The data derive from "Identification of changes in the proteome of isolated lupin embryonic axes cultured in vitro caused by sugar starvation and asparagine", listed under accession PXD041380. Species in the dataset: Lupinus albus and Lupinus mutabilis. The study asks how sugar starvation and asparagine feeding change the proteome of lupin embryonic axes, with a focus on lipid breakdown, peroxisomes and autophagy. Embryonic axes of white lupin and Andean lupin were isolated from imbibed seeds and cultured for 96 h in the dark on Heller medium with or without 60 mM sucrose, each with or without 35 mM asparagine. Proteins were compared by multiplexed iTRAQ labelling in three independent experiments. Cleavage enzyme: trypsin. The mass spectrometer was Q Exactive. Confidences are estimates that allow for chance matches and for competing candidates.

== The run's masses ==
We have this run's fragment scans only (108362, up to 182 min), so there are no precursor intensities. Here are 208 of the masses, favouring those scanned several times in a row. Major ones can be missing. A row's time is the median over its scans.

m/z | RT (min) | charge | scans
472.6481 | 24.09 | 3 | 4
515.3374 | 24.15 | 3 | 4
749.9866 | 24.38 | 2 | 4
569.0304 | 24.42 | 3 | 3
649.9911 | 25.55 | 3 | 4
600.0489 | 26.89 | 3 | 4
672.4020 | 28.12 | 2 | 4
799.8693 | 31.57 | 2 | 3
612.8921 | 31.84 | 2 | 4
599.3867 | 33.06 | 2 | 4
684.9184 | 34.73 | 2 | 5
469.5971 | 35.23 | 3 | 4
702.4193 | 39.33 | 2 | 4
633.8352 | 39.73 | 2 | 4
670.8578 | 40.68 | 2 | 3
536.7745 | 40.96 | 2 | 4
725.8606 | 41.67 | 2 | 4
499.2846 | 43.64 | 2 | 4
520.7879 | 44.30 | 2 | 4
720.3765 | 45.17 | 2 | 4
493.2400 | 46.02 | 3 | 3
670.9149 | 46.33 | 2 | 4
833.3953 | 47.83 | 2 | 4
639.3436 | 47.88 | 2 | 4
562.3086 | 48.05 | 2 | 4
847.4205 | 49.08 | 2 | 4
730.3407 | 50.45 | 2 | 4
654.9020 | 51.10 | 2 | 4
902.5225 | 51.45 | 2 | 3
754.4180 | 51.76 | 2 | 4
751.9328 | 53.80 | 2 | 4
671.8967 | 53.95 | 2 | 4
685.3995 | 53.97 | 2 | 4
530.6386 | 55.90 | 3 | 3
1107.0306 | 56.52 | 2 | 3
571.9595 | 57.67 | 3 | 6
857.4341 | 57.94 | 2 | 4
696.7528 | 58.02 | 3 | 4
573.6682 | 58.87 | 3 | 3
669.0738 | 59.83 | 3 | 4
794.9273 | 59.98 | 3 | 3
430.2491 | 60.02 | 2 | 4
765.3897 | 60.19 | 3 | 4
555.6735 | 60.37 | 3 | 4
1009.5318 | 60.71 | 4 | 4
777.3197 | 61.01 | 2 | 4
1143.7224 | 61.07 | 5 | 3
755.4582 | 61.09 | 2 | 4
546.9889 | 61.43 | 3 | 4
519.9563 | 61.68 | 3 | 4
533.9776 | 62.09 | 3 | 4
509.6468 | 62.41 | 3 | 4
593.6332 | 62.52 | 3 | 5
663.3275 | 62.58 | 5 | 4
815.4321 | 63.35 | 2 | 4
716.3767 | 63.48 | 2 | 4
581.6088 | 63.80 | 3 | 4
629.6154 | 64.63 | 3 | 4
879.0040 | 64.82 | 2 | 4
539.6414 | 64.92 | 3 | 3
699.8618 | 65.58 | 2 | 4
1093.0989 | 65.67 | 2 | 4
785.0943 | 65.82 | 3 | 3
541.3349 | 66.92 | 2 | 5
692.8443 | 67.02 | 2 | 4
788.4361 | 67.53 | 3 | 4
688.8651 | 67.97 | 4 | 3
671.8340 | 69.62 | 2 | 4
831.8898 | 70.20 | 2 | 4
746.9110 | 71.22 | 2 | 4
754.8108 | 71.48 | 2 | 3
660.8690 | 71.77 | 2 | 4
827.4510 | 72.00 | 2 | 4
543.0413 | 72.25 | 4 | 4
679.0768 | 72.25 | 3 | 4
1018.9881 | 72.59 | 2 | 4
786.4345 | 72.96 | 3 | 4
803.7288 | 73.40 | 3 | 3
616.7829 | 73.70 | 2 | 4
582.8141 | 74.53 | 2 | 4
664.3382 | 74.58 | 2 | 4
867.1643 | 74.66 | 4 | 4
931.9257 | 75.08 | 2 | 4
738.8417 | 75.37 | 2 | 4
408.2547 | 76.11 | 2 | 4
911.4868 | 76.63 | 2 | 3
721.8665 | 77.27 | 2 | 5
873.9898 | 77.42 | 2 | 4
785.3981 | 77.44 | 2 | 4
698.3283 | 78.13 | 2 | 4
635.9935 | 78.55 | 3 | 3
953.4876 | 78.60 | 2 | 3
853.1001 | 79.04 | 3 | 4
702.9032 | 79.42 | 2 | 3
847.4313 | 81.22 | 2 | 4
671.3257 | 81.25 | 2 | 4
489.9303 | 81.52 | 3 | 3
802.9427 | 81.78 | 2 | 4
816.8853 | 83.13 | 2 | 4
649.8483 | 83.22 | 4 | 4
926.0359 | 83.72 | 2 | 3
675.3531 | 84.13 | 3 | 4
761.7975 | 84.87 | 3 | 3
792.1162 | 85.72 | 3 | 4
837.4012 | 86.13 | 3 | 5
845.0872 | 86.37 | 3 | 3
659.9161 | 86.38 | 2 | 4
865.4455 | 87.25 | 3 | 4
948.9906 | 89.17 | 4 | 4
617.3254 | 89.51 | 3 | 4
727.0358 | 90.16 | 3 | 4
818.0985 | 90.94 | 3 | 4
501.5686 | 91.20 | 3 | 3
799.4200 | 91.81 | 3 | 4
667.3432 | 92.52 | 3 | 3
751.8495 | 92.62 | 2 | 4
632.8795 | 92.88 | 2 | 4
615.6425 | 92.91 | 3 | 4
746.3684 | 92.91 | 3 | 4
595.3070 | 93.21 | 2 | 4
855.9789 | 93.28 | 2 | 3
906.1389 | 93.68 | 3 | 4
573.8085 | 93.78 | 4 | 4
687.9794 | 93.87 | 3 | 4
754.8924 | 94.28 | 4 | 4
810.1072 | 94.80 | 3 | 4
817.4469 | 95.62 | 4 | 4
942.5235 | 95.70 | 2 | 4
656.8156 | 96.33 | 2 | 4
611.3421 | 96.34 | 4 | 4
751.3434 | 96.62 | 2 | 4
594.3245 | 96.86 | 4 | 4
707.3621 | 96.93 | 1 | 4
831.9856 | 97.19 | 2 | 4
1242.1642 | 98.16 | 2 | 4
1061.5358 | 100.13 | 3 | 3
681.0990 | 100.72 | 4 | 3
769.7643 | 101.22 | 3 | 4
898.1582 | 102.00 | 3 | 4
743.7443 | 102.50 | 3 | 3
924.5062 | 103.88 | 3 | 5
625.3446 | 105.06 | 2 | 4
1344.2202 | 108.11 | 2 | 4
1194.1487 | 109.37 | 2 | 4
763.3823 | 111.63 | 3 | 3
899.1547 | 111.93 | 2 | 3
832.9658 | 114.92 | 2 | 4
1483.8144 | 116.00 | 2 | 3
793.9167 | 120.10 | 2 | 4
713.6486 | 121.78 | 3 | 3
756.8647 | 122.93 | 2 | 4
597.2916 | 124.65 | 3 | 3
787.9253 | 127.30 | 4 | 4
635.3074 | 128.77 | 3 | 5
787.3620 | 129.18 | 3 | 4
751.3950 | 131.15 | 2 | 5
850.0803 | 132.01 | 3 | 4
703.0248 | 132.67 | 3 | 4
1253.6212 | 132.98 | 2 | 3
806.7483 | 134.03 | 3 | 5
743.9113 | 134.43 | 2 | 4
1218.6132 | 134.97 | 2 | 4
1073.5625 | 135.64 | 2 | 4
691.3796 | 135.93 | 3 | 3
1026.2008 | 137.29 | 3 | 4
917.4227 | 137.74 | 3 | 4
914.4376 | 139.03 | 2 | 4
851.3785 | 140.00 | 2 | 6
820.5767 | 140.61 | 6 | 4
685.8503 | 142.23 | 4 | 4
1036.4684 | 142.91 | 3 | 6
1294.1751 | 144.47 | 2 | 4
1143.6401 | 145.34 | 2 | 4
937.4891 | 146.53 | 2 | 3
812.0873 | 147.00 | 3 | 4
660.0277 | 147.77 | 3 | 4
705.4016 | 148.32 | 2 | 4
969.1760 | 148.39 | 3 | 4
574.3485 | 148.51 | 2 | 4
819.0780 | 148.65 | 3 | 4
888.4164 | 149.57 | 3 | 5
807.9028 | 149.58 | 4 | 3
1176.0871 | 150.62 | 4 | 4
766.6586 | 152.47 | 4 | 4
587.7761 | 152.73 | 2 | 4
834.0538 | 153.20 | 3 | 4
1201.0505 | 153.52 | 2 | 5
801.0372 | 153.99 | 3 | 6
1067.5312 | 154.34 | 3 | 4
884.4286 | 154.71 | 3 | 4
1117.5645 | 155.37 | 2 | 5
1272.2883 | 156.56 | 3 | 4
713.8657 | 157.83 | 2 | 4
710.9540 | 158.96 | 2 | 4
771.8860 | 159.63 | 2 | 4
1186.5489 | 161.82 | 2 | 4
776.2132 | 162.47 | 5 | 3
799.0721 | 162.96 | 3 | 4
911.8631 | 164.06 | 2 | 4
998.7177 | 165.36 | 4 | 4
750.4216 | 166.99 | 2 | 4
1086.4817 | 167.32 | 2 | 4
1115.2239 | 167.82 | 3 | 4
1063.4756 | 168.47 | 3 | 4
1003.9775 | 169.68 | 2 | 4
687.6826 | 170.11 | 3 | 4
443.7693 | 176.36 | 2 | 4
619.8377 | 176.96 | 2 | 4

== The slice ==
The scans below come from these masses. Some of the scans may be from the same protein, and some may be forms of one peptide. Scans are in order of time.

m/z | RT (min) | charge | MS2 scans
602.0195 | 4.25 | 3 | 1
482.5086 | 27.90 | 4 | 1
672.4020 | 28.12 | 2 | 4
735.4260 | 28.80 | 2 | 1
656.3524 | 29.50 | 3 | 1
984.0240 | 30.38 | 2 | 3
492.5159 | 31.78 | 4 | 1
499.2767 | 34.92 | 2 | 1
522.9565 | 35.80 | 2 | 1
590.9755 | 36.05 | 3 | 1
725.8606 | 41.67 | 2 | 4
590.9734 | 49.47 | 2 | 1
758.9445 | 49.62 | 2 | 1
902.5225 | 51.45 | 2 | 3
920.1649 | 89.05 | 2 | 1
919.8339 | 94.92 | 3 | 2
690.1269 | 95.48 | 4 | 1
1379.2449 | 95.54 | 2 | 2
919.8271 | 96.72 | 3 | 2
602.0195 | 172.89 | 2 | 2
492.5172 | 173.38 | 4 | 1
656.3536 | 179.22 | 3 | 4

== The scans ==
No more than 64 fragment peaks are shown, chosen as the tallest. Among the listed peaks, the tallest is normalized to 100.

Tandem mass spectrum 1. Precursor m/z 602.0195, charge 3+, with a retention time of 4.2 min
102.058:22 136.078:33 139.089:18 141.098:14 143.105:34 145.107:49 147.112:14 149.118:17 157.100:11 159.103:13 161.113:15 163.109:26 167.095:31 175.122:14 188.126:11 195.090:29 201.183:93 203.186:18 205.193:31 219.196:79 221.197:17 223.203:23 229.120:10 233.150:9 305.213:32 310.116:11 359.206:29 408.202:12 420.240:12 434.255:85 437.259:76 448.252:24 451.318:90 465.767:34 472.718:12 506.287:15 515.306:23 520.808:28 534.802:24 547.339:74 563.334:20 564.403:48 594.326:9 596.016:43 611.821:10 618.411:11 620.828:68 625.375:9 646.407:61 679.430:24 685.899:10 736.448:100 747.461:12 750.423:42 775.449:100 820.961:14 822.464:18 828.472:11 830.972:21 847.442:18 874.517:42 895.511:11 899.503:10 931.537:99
First choice: (+304.21)-ELVEVGHGDLK(+304.21)
Chance of being right: 0.99
Other contenders: n/a
Peaks accounted for:
- whole tag, 305.213
- HGD internal, 310.116
- b1, 434.255
- y5++, 437.259
- y1, 451.318
- y6++, 465.767
- y7++, 515.306
- b7++, 534.802
- b2, 547.339
- y2, 564.403
- precursor-H2O+++, 596.016
- b9-H2O++, 611.821
- a3, 618.411
- b9++, 620.828
- b3, 646.407
- y3, 679.430
- y10++, 685.899
- y4, 736.448
- b4, 775.449
- b5, 874.517
- b6, 931.537

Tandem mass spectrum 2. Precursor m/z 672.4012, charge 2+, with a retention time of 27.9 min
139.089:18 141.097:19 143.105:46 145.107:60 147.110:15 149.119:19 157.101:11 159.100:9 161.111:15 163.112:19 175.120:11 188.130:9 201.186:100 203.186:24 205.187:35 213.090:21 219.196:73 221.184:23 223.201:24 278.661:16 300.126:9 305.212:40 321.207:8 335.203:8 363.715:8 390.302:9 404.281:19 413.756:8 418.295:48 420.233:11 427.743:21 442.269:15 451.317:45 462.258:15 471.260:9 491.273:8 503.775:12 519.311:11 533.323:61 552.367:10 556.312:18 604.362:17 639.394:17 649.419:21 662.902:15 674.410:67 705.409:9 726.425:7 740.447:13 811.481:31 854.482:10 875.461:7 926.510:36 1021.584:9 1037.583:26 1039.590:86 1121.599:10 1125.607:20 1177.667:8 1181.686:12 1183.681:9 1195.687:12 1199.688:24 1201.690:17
First choice: (+304.21)-IN(+0.98)ATSTK(+304.21)
Chance of being right: 0.99
Other contenders: n/a
Peaks accounted for:
- whole tag, 305.212
- a1, 390.302
- b1, 418.295
- y1, 451.317
- b2, 533.323
- y2, 552.367
- b3, 604.362
- y3, 639.394
- b4, 705.409
- y4, 740.447
- y5, 811.481
- y6, 926.510

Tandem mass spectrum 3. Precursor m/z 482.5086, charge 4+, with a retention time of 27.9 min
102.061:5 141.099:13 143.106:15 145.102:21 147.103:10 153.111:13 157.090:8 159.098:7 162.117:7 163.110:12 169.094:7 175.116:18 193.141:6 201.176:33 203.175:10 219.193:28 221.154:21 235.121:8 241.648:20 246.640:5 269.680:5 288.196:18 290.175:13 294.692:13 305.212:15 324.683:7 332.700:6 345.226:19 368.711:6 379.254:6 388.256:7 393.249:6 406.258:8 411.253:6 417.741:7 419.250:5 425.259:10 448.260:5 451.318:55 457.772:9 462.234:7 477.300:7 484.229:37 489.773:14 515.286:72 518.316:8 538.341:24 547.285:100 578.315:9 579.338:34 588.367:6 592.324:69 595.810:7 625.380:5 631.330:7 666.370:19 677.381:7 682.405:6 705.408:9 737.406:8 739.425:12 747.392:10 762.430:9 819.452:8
First choice: (+304.21)-RGM(+15.99)AIEDPASPHGIR
Chance of being right: 0.99
Other contenders: n/a
Peaks accounted for:
- y1, 175.116
- y4++, 241.648
- y5++, 290.175
- whole tag, 305.212
- y6-H2O++, 324.683
- y3, 345.226
- b4++, 368.711
- y8++, 417.741
- b6++, 489.773
- b7++, 547.285
- y5, 579.338
- b8++, 595.810
- b9++, 631.330
- y6, 666.370
- y7, 737.406

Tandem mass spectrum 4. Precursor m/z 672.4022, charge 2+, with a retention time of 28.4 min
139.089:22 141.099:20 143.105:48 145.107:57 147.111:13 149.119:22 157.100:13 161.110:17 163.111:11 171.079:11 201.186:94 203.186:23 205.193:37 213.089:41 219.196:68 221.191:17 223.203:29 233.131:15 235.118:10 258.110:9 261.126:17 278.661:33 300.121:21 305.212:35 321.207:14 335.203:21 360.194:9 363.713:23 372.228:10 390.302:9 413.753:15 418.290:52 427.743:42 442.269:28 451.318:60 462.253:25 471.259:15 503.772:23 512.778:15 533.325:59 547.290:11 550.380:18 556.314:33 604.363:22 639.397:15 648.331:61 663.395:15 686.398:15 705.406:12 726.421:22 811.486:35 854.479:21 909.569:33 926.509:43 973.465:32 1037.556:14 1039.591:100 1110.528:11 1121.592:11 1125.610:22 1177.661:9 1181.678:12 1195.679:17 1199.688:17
The same precursor as scan 2. Recurring here: that scan's b1, b2, b3, b4, y1, y3, y5 and y6.
First choice: (+304.21)-IN(+0.98)ATSTK(+304.21)
Chance of being right: 0.98
Other contenders: n/a
Peaks accounted for:
- whole tag, 305.212
- a1, 390.302
- b1, 418.290
- y1, 451.318
- b2, 533.325
- b3, 604.363
- y3, 639.397
- precursor-H2O++, 663.395
- b4, 705.406
- y5, 811.486
- y6, 926.509

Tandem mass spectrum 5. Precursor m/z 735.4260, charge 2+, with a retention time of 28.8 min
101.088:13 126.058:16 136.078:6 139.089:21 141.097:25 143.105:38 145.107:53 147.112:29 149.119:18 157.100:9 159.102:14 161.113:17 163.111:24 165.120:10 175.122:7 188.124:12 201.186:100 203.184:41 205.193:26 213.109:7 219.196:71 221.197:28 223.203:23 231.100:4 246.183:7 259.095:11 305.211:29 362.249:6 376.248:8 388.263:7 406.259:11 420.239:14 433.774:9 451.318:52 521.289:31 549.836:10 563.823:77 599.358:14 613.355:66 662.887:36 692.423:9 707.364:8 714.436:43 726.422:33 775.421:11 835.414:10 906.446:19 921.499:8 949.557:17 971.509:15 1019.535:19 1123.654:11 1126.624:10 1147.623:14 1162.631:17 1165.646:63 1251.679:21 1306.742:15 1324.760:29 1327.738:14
First choice: (+304.21)-TDGEQALK(+304.21)
Chance of being right: 0.90
Other contenders: n/a
Peaks accounted for:
- whole tag, 305.211
- b1, 406.259
- y1, 451.318
- b2, 521.289
- b4, 707.364
- precursor-H2O++, 726.422
- b5, 835.414
- b6, 906.446
- y6, 949.557
- b7, 1019.535

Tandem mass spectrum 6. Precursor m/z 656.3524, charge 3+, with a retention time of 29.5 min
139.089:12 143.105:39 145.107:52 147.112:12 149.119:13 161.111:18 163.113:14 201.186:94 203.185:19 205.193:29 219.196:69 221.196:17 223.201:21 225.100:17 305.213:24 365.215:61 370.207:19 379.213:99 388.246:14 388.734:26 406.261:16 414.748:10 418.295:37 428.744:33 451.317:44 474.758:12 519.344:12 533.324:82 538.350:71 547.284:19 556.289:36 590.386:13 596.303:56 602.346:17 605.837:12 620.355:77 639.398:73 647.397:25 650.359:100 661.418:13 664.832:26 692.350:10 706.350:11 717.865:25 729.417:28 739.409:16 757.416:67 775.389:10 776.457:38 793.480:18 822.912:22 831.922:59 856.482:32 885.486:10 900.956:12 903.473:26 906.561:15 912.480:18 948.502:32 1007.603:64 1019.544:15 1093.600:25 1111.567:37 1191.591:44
First choice: (+304.21)-LDSHVYGDHTSK(+304.21)
Chance of being right: 0.99
Other contenders: n/a
Peaks accounted for:
- SH internal, 225.100
- whole tag, 305.213
- b4-H2O++, 370.207
- b4++, 379.213
- y4++, 388.734
- b1, 418.295
- b5++, 428.744
- y1, 451.317
- y6++, 474.758
- b2, 533.324
- y2, 538.350
- y7-H2O++, 547.284
- y7++, 556.289
- b8++, 596.303
- b3-H2O, 602.346
- b3, 620.355
- y3, 639.398
- precursor-H2O+++, 650.359
- b9++, 664.832
- b10-H2O++, 706.350
- y10++, 717.865
- a4, 729.417
- b4-H2O, 739.409
- b4, 757.416
- y11++, 775.389
- y4, 776.457
- b5, 856.482
- y6, 948.502
- b6, 1019.544
- y7, 1111.567
- b8, 1191.591

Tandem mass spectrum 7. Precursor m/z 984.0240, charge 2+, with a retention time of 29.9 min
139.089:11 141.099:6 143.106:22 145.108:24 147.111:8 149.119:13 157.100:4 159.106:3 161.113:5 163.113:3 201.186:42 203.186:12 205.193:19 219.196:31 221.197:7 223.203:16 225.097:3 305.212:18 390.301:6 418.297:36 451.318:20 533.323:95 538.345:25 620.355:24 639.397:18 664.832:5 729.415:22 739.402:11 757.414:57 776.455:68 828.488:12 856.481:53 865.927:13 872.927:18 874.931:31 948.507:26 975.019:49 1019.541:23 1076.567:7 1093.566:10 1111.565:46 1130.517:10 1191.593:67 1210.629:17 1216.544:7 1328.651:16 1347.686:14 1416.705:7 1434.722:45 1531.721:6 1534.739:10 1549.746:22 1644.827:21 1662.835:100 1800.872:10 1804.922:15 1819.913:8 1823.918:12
The same neutral mass as scan 6, at another charge and at about the same time. Shared peaks include that scan's b8, b9++, y1, y2, y3, y4, y6 and y7.
First choice: (+304.21)-LDSHVYGDHTSK(+304.21)
Chance of being right: 0.99
Other contenders: n/a
Peaks accounted for:
- SH internal, 225.097
- whole tag, 305.212
- a1, 390.301
- b1, 418.297
- y1, 451.318
- b2, 533.323
- y2, 538.345
- b3, 620.355
- y3, 639.397
- b9++, 664.832
- a4, 729.415
- b4-H2O, 739.402
- b4, 757.414
- y4, 776.455
- a5, 828.488
- b5, 856.481
- y6, 948.507
- precursor-H2O++, 975.019
- b6, 1019.541
- b7, 1076.567
- y7-H2O, 1093.566
- y7, 1111.565
- b8, 1191.593
- y8, 1210.629
- b9, 1328.651
- y9, 1347.686
- y10-H2O, 1416.705
- y10, 1434.722
- y11, 1549.746

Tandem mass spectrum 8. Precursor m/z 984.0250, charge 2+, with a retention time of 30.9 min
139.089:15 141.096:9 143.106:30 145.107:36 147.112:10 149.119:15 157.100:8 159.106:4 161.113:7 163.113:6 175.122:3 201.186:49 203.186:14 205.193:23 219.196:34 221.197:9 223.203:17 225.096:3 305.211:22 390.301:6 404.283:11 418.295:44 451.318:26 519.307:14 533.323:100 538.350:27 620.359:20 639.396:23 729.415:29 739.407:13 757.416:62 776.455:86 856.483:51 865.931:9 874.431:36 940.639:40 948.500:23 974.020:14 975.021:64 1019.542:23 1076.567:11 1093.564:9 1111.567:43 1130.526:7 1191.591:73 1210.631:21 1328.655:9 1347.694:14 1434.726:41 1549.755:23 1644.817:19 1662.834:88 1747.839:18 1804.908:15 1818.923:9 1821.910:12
Same neutral mass as scan 6, at another charge. The peaks in common include that scan's b6, b8, y1, y2, y3, y4, y6 and y7.
First choice: (+304.21)-LDSHVYGDHTSK(+304.21)
Chance of being right: 0.99
Other contenders: n/a
Peaks accounted for:
- SH internal, 225.096
- whole tag, 305.211
- a1, 390.301
- b1, 418.295
- y1, 451.318
- b2, 533.323
- y2, 538.350
- b3, 620.359
- y3, 639.396
- a4, 729.415
- b4-H2O, 739.407
- b4, 757.416
- y4, 776.455
- b5, 856.483
- y6, 948.500
- precursor-H2O++, 975.021
- b6, 1019.542
- b7, 1076.567
- y7-H2O, 1093.564
- y7, 1111.567
- b8, 1191.591
- y8, 1210.631
- b9, 1328.655
- y9, 1347.694
- y10, 1434.726
- y11, 1549.755

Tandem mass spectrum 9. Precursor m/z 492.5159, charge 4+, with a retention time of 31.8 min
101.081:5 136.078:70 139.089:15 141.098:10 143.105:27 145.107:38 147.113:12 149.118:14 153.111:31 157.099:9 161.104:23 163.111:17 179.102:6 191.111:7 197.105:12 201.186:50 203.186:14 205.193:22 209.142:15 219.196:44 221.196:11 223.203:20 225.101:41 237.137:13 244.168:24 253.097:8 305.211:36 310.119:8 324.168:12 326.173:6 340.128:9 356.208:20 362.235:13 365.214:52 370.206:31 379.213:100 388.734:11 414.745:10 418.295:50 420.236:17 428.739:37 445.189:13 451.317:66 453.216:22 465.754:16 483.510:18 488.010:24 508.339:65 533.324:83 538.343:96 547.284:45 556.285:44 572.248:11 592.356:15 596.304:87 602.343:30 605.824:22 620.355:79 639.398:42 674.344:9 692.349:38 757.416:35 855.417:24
The same neutral mass as scan 6, in a different charge state, but 2 min later. The peaks in common include that scan's b4++, b5++, b8++, y1, y2, y3, y4++ and y7++.
First choice: (+304.21)-LDSHVYGDHTSK(+304.21)
Chance of being right: 0.99
Other contenders: n/a
Peaks accounted for:
- Y immonium, 136.078
- HV internal, 237.137
- whole tag, 305.211
- SHV internal, 324.168
- DSH internal, 340.128
- b4-H2O++, 370.206
- b4++, 379.213
- y4++, 388.734
- b1, 418.295
- b5++, 428.739
- y1, 451.317
- y6-H2O++, 465.754
- precursor-H2O++++, 488.010
- b2, 533.324
- y2, 538.343
- y7-H2O++, 547.284
- y7++, 556.285
- a3, 592.356
- b8++, 596.304
- b3-H2O, 602.343
- y8++, 605.824
- b3, 620.355
- y3, 639.398
- y9++, 674.344
- b4, 757.416

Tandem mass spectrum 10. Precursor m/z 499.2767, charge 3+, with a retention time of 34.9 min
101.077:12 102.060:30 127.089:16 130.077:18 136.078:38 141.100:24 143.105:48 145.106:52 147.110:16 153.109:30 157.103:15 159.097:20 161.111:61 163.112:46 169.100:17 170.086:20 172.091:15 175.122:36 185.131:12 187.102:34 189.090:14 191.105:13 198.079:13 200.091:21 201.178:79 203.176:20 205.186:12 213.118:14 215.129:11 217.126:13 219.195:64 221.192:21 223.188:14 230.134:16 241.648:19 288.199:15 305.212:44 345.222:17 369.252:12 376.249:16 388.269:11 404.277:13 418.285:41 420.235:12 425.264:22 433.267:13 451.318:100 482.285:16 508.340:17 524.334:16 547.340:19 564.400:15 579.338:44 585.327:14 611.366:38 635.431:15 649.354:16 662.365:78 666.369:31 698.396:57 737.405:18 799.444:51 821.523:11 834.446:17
Against scan 3, this peptide measures about 431.20 Da lighter. The peaks in common include that scan's y1, y3, y4++, y5, y6 and y7.
First choice: (+304.21)-IEDPASPHGIR
Chance of being right: 0.99
Other contenders: n/a
Peaks accounted for:
- y1, 175.122
- y4++, 241.648
- y2, 288.199
- whole tag, 305.212
- y3, 345.222
- y4, 482.285
- b2, 547.340
- y5, 579.338
- y6-NH3, 649.354
- b3, 662.365
- y6, 666.369
- y7, 737.405
- y8, 834.446

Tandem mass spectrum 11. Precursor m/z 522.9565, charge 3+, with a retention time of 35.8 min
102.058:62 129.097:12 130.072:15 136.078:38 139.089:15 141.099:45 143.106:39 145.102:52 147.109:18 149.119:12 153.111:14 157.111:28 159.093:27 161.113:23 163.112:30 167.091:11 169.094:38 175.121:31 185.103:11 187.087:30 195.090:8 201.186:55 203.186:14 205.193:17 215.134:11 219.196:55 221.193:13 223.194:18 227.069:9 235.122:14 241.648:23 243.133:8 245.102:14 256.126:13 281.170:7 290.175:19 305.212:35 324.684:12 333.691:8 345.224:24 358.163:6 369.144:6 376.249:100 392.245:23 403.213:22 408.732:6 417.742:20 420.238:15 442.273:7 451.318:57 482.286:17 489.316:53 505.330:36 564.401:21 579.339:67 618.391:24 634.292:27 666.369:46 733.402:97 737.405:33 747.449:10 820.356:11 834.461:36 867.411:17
Against scan 10, this peptide measures about 71.04 Da heavier. Shared peaks include that scan's y1, y3, y4, y4++, y5, y6, y7 and y8. Shifted by that mass: scan 10's b3 to 733.402 (b4 here).
First choice: (+304.21)-AIEDPASPHGIR
Chance of being right: 0.99
Other contenders: n/a
Peaks accounted for:
- y1-H2O, 157.111
- y1, 175.121
- y4++, 241.648
- y5++, 290.175
- whole tag, 305.212
- y6-H2O++, 324.684
- y6++, 333.691
- y3, 345.224
- IED internal, 358.163
- b1, 376.249
- y8-H2O++, 408.732
- y4, 482.286
- y5, 579.339
- y6, 666.369
- b4, 733.402
- y7, 737.405
- y8, 834.461

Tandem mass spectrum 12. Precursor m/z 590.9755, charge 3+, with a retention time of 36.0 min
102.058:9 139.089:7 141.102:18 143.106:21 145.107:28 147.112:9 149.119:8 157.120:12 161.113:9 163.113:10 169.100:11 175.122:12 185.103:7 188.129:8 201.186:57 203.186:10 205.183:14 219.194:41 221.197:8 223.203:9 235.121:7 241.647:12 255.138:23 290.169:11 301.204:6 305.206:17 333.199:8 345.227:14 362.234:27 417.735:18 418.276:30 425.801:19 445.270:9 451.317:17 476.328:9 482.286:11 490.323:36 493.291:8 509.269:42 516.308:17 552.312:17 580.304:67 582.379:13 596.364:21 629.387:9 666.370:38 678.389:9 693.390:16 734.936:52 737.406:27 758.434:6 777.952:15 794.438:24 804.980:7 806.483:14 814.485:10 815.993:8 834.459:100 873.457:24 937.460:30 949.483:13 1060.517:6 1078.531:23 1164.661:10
Relative to scan 3, this peptide measures about 156.10 Da lighter. The peaks in common include that scan's y1, y3, y4++, y5++, y6, y7 and y8++.
First choice: (+304.21)-GM(+15.99)AIEDPASPHGIR
Chance of being right: 0.99
Other contenders: n/a
Peaks accounted for:
- y1, 175.122
- PH internal, 235.121
- y4++, 241.647
- y5++, 290.169
- y3, 345.227
- b1, 362.234
- y8++, 417.735
- b2-CH4SO, 445.270
- y4, 482.286
- b2, 509.269
- b3-CH4SO, 516.308
- a3, 552.312
- b3, 580.304
- y6, 666.370
- b4, 693.390
- y7, 737.406
- b5-CH4SO, 758.434
- y8, 834.459
- b6-CH4SO, 873.457
- b6, 937.460
- y9, 949.483
- y10-H2O, 1060.517
- y10, 1078.531

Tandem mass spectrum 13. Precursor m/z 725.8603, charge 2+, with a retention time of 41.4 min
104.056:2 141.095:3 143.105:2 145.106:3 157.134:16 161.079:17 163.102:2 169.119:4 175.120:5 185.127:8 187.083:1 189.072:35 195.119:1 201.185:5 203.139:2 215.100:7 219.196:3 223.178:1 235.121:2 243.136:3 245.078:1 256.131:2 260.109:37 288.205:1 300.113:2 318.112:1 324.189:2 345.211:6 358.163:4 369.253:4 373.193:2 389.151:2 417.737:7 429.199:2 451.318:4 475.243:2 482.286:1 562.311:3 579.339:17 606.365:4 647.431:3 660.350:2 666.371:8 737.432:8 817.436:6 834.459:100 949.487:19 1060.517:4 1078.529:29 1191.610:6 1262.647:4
Relative to scan 10, the neutral mass is about 45.10 Da lighter. Recurring here: that scan's y1, y2, y4, y5, y6 and y8.
First choice: GMAIEDPASPHGIR
Chance of being right: 0.99
Other contenders: n/a
Peaks accounted for:
- M immonium, 104.056
- AI-CO internal, 157.134
- y1, 175.120
- AI internal, 185.127
- b2, 189.072
- PH internal, 235.121
- IE internal, 243.136
- ED internal, 245.078
- PAS internal, 256.131
- b3, 260.109
- y2, 288.205
- IED internal, 358.163
- b4, 373.193
- y8++, 417.737
- AIED internal, 429.199
- y9++, 475.243
- y4, 482.286
- y5-NH3, 562.311
- y5, 579.339
- y6, 666.371
- y8-NH3, 817.436
- y8, 834.459
- y9, 949.487
- y10-H2O, 1060.517
- y10, 1078.529
- y11, 1191.610
- y12, 1262.647

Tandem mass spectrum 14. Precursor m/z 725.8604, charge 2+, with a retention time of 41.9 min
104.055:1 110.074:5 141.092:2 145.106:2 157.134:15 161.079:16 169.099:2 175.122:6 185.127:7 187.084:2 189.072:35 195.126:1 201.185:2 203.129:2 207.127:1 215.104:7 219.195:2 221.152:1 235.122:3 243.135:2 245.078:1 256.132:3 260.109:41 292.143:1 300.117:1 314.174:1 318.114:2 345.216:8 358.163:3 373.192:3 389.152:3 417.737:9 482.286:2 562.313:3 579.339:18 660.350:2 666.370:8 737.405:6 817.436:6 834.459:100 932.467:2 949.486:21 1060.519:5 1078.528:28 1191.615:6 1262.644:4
The same precursor as scan 13. The peaks in common include that scan's y5, y6, y8, y8++, y9, y10, y11 and y12.
First choice: GMAIEDPASPHGIR
Chance of being right: 0.99
Other contenders: n/a
Peaks accounted for:
- M immonium, 104.055
- H immonium, 110.074
- PA internal, 169.099
- y1, 175.122
- b2, 189.072
- PH-CO internal, 207.127
- PH internal, 235.122
- IE internal, 243.135
- ED internal, 245.078
- PAS internal, 256.132
- b3, 260.109
- PHG internal, 292.143
- AIE internal, 314.174
- IED internal, 358.163
- b4, 373.192
- y8++, 417.737
- y4, 482.286
- y5-NH3, 562.313
- y5, 579.339
- y6, 666.370
- y7, 737.405
- y8-NH3, 817.436
- y8, 834.459
- y9-NH3, 932.467
- y9, 949.486
- y10-H2O, 1060.519
- y10, 1078.528
- y11, 1191.615
- y12, 1262.644

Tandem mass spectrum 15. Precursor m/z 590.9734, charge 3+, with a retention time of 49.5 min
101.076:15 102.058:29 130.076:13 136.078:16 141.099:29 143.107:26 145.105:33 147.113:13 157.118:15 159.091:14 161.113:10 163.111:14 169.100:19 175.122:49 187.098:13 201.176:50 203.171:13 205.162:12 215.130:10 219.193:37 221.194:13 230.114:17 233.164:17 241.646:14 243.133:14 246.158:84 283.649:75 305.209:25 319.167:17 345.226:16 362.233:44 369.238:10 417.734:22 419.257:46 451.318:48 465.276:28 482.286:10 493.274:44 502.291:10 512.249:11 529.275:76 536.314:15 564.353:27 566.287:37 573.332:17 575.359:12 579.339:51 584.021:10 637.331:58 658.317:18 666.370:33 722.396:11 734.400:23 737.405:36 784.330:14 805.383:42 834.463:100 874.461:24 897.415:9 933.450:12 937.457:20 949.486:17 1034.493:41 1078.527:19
Same precursor as scan 12, but 13 min later. The peaks in common include that scan's y4, y4++, y6, y7, y8, y8++, y9 and y10.
First choice: (+304.21)-GM(+15.99)AIEDPASPHGIR
Chance of being right: 0.99
Other contenders: n/a
Peaks accounted for:
- y1, 175.122
- y4++, 241.646
- y3, 345.226
- b1, 362.233
- y8++, 417.734
- y4, 482.286
- y5, 579.339
- y6, 666.370
- y7, 737.405
- y8, 834.463
- b6, 937.457
- y9, 949.486
- y10, 1078.527

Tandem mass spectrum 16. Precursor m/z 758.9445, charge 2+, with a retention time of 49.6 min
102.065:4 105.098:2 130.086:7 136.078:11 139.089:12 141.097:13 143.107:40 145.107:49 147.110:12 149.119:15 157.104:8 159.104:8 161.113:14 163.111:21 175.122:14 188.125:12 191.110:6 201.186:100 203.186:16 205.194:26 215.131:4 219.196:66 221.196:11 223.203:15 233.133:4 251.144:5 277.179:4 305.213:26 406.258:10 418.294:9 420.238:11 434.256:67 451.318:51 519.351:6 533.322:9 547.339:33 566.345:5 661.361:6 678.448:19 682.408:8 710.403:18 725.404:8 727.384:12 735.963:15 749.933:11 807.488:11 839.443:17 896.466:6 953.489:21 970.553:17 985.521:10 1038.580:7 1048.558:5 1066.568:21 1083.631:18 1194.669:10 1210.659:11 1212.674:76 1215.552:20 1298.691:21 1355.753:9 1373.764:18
First choice: (+304.21)-ELYEGGIK(+304.21)
Chance of being right: 0.99
Other contenders: n/a
Peaks accounted for:
- Y immonium, 136.078
- whole tag, 305.213
- a1, 406.258
- b1, 434.256
- y1, 451.318
- b2, 547.339
- y4, 678.448
- a3, 682.408
- b3, 710.403
- precursor-H2O++, 749.933
- y5, 807.488
- b4, 839.443
- b5, 896.466
- b6, 953.489
- y6, 970.553
- a7, 1038.580
- b7-H2O, 1048.558
- b7, 1066.568
- y7, 1083.631

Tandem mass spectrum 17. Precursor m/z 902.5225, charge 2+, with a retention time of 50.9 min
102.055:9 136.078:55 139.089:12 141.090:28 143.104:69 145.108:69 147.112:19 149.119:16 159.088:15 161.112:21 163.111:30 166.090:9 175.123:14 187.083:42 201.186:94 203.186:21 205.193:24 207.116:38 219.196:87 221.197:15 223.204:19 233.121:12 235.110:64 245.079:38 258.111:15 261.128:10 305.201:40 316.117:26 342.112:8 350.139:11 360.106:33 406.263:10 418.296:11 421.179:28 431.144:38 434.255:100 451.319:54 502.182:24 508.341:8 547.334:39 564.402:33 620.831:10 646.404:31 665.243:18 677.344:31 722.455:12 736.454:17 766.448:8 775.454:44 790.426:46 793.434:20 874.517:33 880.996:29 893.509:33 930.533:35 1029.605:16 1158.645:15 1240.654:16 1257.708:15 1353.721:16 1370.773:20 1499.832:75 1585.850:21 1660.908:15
Same neutral mass as scan 1, at another charge, but 47 min later. Recurring here: scan 1's b2, b3, b4, b5, b9++, y1, y2 and y4.
First choice: (+304.21)-ELVEVGHGDLK(+304.21)
Chance of being right: 0.99
Other contenders: n/a
Peaks accounted for:
- E immonium, 102.055
- a1, 406.263
- b1, 434.255
- y1, 451.319
- b2, 547.334
- y2, 564.402
- b9++, 620.831
- b3, 646.404
- y4, 736.454
- b4, 775.454
- b5, 874.517
- precursor-H2O++, 893.509
- y6, 930.533
- y7, 1029.605
- y8, 1158.645
- b9, 1240.654
- y9, 1257.708
- b10, 1353.721
- y10, 1370.773

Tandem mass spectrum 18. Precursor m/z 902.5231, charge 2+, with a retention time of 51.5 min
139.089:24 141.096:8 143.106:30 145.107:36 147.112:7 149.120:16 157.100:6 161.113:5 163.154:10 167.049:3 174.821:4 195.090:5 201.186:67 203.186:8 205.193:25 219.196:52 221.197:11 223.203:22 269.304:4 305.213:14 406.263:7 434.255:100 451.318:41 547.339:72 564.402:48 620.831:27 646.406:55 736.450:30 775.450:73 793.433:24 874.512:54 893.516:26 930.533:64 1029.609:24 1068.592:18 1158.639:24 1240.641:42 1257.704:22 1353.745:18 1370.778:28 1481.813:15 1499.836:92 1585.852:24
The same precursor as scan 17. Shared peaks include that scan's y1, y2, y4, y6, y7, y8, y9 and y10.
First choice: (+304.21)-ELVEVGHGDLK(+304.21)
Chance of being right: 0.99
Other contenders: n/a
Peaks accounted for:
- whole tag, 305.213
- a1, 406.263
- b1, 434.255
- y1, 451.318
- b2, 547.339
- y2, 564.402
- b9++, 620.831
- b3, 646.406
- y4, 736.450
- b4, 775.450
- b5, 874.512
- precursor-H2O++, 893.516
- y6, 930.533
- y7, 1029.609
- b7, 1068.592
- y8, 1158.639
- b9, 1240.641
- y9, 1257.704
- b10, 1353.745
- y10, 1370.778

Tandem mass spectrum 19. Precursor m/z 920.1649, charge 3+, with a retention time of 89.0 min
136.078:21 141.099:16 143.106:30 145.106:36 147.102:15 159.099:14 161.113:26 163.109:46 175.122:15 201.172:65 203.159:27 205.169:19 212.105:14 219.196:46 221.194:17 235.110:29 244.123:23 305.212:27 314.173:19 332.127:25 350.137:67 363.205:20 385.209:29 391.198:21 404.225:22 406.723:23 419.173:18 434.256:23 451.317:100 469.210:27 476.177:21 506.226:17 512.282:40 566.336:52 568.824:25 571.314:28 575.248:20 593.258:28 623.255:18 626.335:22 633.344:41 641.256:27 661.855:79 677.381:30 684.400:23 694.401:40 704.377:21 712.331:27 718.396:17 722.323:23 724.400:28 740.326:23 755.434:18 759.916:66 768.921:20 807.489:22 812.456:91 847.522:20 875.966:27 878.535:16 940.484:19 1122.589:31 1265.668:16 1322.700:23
First choice: (+304.21)-EHLEPNLEGLTVDEAIQN(+0.98)K(+304.21)
Chance of being right: 0.99
Other contenders: n/a
Peaks accounted for:
- whole tag, 305.212
- b1, 434.256
- y1, 451.317
- y2, 566.336
- b2, 571.314
- y9++, 661.855
- y3-NH3, 677.381
- b3, 684.400
- y3, 694.401
- y10++, 718.396
- y4, 807.489
- y5, 878.535
- y7, 1122.589
- y9, 1322.700

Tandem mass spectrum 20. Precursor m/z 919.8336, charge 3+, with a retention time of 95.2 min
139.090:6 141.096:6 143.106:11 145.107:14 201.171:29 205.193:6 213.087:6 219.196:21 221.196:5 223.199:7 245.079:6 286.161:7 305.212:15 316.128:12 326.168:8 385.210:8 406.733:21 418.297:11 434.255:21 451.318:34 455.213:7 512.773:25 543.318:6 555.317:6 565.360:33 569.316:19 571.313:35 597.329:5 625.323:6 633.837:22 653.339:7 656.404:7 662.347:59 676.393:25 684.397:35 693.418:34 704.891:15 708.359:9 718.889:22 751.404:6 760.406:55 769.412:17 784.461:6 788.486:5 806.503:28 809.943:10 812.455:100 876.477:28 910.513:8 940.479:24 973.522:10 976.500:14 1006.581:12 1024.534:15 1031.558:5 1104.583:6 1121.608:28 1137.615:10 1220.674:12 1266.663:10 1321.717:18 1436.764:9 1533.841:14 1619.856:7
Relative to scan 19, this peptide measures about 0.99 Da lighter. Recurring here: scan 19's b1, b2, b3 and y1. Moved by the same mass: scan 19's y3 to 693.418, y4 to 806.503, y7 to 1121.608, y9 to 1321.717.
First choice: (+304.21)-EHLEPNLEGLTVDEAIQNK(+304.21)
Chance of being right: 0.99
Other contenders: n/a
Peaks accounted for:
- b2++, 286.161
- whole tag, 305.212
- b1, 434.255
- y1, 451.318
- b6++, 512.773
- a2, 543.318
- y2, 565.360
- b7++, 569.316
- b2, 571.313
- b8-NH3++, 625.323
- b8++, 633.837
- b9-H2O++, 653.339
- a3, 656.404
- b9++, 662.347
- y3-NH3, 676.393
- b3, 684.397
- y3, 693.418
- b10++, 718.889
- b11-H2O++, 760.406
- b11++, 769.412
- y4, 806.503
- b12-H2O++, 809.943
- b15++, 976.500
- y6, 1006.581
- b6, 1024.534
- y7-NH3, 1104.583
- y7, 1121.608
- b7, 1137.615
- y8, 1220.674
- b8, 1266.663
- y9, 1321.717
- b10, 1436.764
- b12-NH3, 1619.856

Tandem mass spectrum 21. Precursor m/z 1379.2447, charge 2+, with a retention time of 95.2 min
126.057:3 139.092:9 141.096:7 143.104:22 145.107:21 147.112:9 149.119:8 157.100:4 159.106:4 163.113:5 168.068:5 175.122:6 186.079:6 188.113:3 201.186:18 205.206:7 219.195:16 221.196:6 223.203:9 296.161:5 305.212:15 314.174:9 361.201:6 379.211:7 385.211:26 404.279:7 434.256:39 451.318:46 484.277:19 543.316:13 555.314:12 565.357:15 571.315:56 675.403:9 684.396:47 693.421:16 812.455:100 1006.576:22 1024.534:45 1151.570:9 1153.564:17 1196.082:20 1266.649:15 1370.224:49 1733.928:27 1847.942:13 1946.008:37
Same neutral mass as scan 20, in a different charge state and at about the same time. Shared peaks include scan 20's b2, b3, b6, b8, y1, y2, y3 and y6.
First choice: (+304.21)-EHLEPNLEGLTVDEAIQNK(+304.21)
Chance of being right: 0.99
Other contenders: n/a
Peaks accounted for:
- whole tag, 305.212
- b1, 434.256
- y1, 451.318
- a2, 543.316
- y2, 565.357
- b2, 571.315
- y3-H2O, 675.403
- b3, 684.396
- y3, 693.421
- y6, 1006.576
- b6, 1024.534
- b8, 1266.649
- precursor-H2O++, 1370.224
- y13, 1733.928

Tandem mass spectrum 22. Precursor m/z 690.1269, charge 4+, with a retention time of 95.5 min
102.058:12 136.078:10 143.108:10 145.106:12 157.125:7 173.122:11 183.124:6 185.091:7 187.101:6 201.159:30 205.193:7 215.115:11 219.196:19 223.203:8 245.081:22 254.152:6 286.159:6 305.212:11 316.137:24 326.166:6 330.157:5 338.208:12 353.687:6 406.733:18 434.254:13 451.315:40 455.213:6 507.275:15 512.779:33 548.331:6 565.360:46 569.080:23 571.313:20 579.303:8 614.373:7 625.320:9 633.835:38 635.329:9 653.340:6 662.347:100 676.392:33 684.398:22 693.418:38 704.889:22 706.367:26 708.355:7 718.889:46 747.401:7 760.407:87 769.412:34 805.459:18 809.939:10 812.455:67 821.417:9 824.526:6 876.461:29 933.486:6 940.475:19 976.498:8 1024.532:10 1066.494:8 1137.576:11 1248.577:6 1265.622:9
The same neutral mass as scan 20, at another charge and at about the same time. Recurring here: that scan's b8++, b9++, b10++, b11++, b15++, y1, y2 and y3.
First choice: (+304.21)-EHLEPNLEGLTVDEAIQNK(+304.21)
Chance of being right: 0.99
Other contenders: n/a
Peaks accounted for:
- b2++, 286.159
- whole tag, 305.212
- b1, 434.254
- y1, 451.315
- b6++, 512.779
- y2-NH3, 548.331
- y2, 565.360
- b2, 571.313
- b8-NH3++, 625.320
- b8++, 633.835
- b9-H2O++, 653.340
- b9++, 662.347
- y3-NH3, 676.392
- b3, 684.398
- y3, 693.418
- b10++, 718.889
- b11-H2O++, 760.407
- b11++, 769.412
- b12-H2O++, 809.939
- b13++, 876.461
- b15++, 976.498
- b6, 1024.532

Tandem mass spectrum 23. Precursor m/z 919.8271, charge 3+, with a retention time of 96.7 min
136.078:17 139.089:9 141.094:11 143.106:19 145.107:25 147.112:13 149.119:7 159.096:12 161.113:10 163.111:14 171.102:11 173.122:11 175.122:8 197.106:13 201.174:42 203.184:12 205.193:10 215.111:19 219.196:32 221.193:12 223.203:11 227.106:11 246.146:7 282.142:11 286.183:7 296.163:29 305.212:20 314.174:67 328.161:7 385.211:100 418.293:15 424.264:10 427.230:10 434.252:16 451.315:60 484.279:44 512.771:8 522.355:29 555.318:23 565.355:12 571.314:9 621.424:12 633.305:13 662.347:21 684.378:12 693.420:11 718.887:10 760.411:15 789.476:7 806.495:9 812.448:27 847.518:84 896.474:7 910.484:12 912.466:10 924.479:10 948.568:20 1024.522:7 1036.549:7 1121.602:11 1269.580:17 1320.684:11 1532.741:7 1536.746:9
Same neutral mass as scan 21, at another charge. Shared peaks include that scan's b1, b2, b6, y1, y2 and y3.
First choice: (+304.21)-EHLEPNLEGLTVDEAIQNK(+304.21)
Chance of being right: 0.90
Other contenders: n/a
Peaks accounted for:
- whole tag, 305.212
- b1, 434.252
- y1, 451.315
- b6++, 512.771
- y2, 565.355
- b2, 571.314
- b9++, 662.347
- y3, 693.420
- b10++, 718.887
- b11-H2O++, 760.411
- y4-NH3, 789.476
- y4, 806.495
- b5, 910.484
- b6, 1024.522
- y7, 1121.602

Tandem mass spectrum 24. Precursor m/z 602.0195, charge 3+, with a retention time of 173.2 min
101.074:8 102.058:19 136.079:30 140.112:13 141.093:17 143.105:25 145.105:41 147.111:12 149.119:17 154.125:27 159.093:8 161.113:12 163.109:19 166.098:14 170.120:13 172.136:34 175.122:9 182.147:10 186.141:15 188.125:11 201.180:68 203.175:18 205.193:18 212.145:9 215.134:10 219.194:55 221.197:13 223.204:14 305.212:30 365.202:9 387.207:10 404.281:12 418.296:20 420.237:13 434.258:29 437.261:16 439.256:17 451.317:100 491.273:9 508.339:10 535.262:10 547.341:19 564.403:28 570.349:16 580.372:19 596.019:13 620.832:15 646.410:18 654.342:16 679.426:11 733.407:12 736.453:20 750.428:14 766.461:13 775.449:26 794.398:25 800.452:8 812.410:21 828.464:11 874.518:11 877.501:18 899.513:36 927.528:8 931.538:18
Same precursor as scan 1, but 169 min later. The peaks in common include that scan's b5, b6, b9++, y1, y2, y3, y4 and y5++.
First choice: (+304.21)-ELVEVGHGDLK(+304.21)
Chance of being right: 0.99
Other contenders: n/a
Peaks accounted for:
- whole tag, 305.212
- b1, 434.258
- y5++, 437.261
- y1, 451.317
- b2, 547.341
- y2, 564.403
- precursor-H2O+++, 596.019
- b9++, 620.832
- b3, 646.410
- y3, 679.426
- y4, 736.453
- b4, 775.449
- b5, 874.518
- b6, 931.538

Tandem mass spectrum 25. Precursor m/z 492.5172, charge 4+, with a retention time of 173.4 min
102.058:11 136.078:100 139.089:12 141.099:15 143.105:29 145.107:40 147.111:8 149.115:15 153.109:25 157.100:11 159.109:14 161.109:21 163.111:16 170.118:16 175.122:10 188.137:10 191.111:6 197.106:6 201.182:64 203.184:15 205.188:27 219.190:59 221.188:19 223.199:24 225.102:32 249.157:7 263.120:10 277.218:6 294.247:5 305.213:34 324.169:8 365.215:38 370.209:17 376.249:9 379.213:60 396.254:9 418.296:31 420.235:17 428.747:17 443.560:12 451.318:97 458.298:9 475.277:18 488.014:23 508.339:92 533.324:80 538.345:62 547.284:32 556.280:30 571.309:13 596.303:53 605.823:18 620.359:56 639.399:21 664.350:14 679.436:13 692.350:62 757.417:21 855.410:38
The same neutral mass as scan 8, in a different charge state, but 142 min later. The peaks in common include scan 8's b1, b2, b3, b4, y1, y2 and y3.
First choice: (+304.21)-LDSHVYGDHTSK(+304.21)
Chance of being right: 0.99
Other contenders: n/a
Peaks accounted for:
- Y immonium, 136.078
- whole tag, 305.213
- SHV internal, 324.169
- b4-H2O++, 370.209
- b4++, 379.213
- b1, 418.296
- b5++, 428.747
- b9+++, 443.560
- y1, 451.318
- precursor-H2O++++, 488.014
- b2, 533.324
- y2, 538.345
- y7-H2O++, 547.284
- y7++, 556.280
- b8++, 596.303
- y8++, 605.823
- b3, 620.359
- y3, 639.399
- b4, 757.417

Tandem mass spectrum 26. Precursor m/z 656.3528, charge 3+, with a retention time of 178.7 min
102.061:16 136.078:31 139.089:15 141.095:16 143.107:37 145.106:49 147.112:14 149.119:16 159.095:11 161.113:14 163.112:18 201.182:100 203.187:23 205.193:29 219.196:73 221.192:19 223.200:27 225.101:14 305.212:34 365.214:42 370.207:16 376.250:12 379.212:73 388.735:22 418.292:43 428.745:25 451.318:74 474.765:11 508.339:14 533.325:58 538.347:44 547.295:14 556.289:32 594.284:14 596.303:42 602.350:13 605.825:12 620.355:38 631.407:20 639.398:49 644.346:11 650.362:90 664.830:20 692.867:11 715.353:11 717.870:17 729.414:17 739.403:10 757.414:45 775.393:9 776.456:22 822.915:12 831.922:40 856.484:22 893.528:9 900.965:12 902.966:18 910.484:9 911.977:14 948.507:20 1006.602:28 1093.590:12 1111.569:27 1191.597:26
The same neutral mass as scan 8, in a different charge state, but 148 min later. Shared peaks include that scan's b5, b8, y1, y2, y3, y4, y6 and y7.
First choice: (+304.21)-LDSHVYGDHTSK(+304.21)
Chance of being right: 0.99
Other contenders: n/a
Peaks accounted for:
- Y immonium, 136.078
- SH internal, 225.101
- whole tag, 305.212
- b4-H2O++, 370.207
- b4++, 379.212
- y4++, 388.735
- b1, 418.292
- b5++, 428.745
- y1, 451.318
- b2, 533.325
- y2, 538.347
- y7++, 556.289
- b8++, 596.303
- b3-H2O, 602.350
- y8++, 605.825
- b3, 620.355
- y3, 639.398
- b9++, 664.830
- b10++, 715.353
- y10++, 717.870
- b4-H2O, 739.403
- b4, 757.414
- y4, 776.456
- b5, 856.484
- y6, 948.507
- y7, 1111.569
- b8, 1191.597

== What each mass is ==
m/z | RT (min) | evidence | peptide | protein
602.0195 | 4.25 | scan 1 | (+304.21)-ELVEVGHGDLK(+304.21) | Lipoxygenase (A0A6A4NE44)
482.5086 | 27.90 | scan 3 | (+304.21)-RGM(+15.99)AIEDPASPHGIR | Lipoxygenase (A0A6A4NE44)
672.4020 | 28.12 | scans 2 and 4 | (+304.21)-IN(+0.98)ATSTK(+304.21) | Lipoxygenase (A0A6A4NE44)
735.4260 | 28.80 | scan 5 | (+304.21)-TDGEQALK(+304.21) | Lipoxygenase (A0A6A4NE44)
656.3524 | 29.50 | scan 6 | (+304.21)-LDSHVYGDHTSK(+304.21) | Lipoxygenase (A0A6A4NE44)
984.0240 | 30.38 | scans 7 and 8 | (+304.21)-LDSHVYGDHTSK(+304.21) | Lipoxygenase (A0A6A4NE44)
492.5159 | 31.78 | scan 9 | (+304.21)-LDSHVYGDHTSK(+304.21) | Lipoxygenase (A0A6A4NE44)
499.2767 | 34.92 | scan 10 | (+304.21)-IEDPASPHGIR | Lipoxygenase (A0A6A4NE44)
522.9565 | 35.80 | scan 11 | (+304.21)-AIEDPASPHGIR | Lipoxygenase (A0A6A4NE44)
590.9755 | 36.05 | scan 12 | (+304.21)-GM(+15.99)AIEDPASPHGIR | Lipoxygenase (A0A6A4NE44)
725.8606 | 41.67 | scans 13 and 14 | GMAIEDPASPHGIR | Lipoxygenase (A0A6A4NE44)
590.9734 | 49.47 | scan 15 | (+304.21)-GM(+15.99)AIEDPASPHGIR | Lipoxygenase (A0A6A4NE44)
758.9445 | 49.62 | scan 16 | (+304.21)-ELYEGGIK(+304.21) | Lipoxygenase (A0A6A4NE44)
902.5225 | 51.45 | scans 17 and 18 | (+304.21)-ELVEVGHGDLK(+304.21) | Lipoxygenase (A0A6A4NE44)
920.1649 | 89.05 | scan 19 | (+304.21)-EHLEPNLEGLTVDEAIQN(+0.98)K(+304.21) | Lipoxygenase (A0A6A4NE44)
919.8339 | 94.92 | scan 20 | (+304.21)-EHLEPNLEGLTVDEAIQNK(+304.21) | Lipoxygenase (A0A6A4NE44)
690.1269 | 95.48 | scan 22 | (+304.21)-EHLEPNLEGLTVDEAIQNK(+304.21) | Lipoxygenase (A0A6A4NE44)
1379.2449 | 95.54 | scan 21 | (+304.21)-EHLEPNLEGLTVDEAIQNK(+304.21) | Lipoxygenase (A0A6A4NE44)
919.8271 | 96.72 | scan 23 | (+304.21)-EHLEPNLEGLTVDEAIQNK(+304.21) | Lipoxygenase (A0A6A4NE44)
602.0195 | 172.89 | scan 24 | (+304.21)-ELVEVGHGDLK(+304.21) | Lipoxygenase (A0A6A4NE44)
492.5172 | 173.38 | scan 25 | (+304.21)-LDSHVYGDHTSK(+304.21) | Lipoxygenase (A0A6A4NE44)
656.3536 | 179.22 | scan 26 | (+304.21)-LDSHVYGDHTSK(+304.21) | Lipoxygenase (A0A6A4NE44)

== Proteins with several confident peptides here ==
- Scans 1, 2, 3, 4, 5, 6, 7, 8, 9, 10, 11, 12, 13, 14, 15, 16, 17, 18, 19, 20, 21, 22, 23, 24, 25 and 26: 10 peptides of Lipoxygenase (Lalb_Chr22g0351931, A0A6A4NE44, Lupinus albus). These scans cover residues 312-319, 340-347, 392-403, 407-425, 443-449, 610-624 and 673-683 of its 754 residues.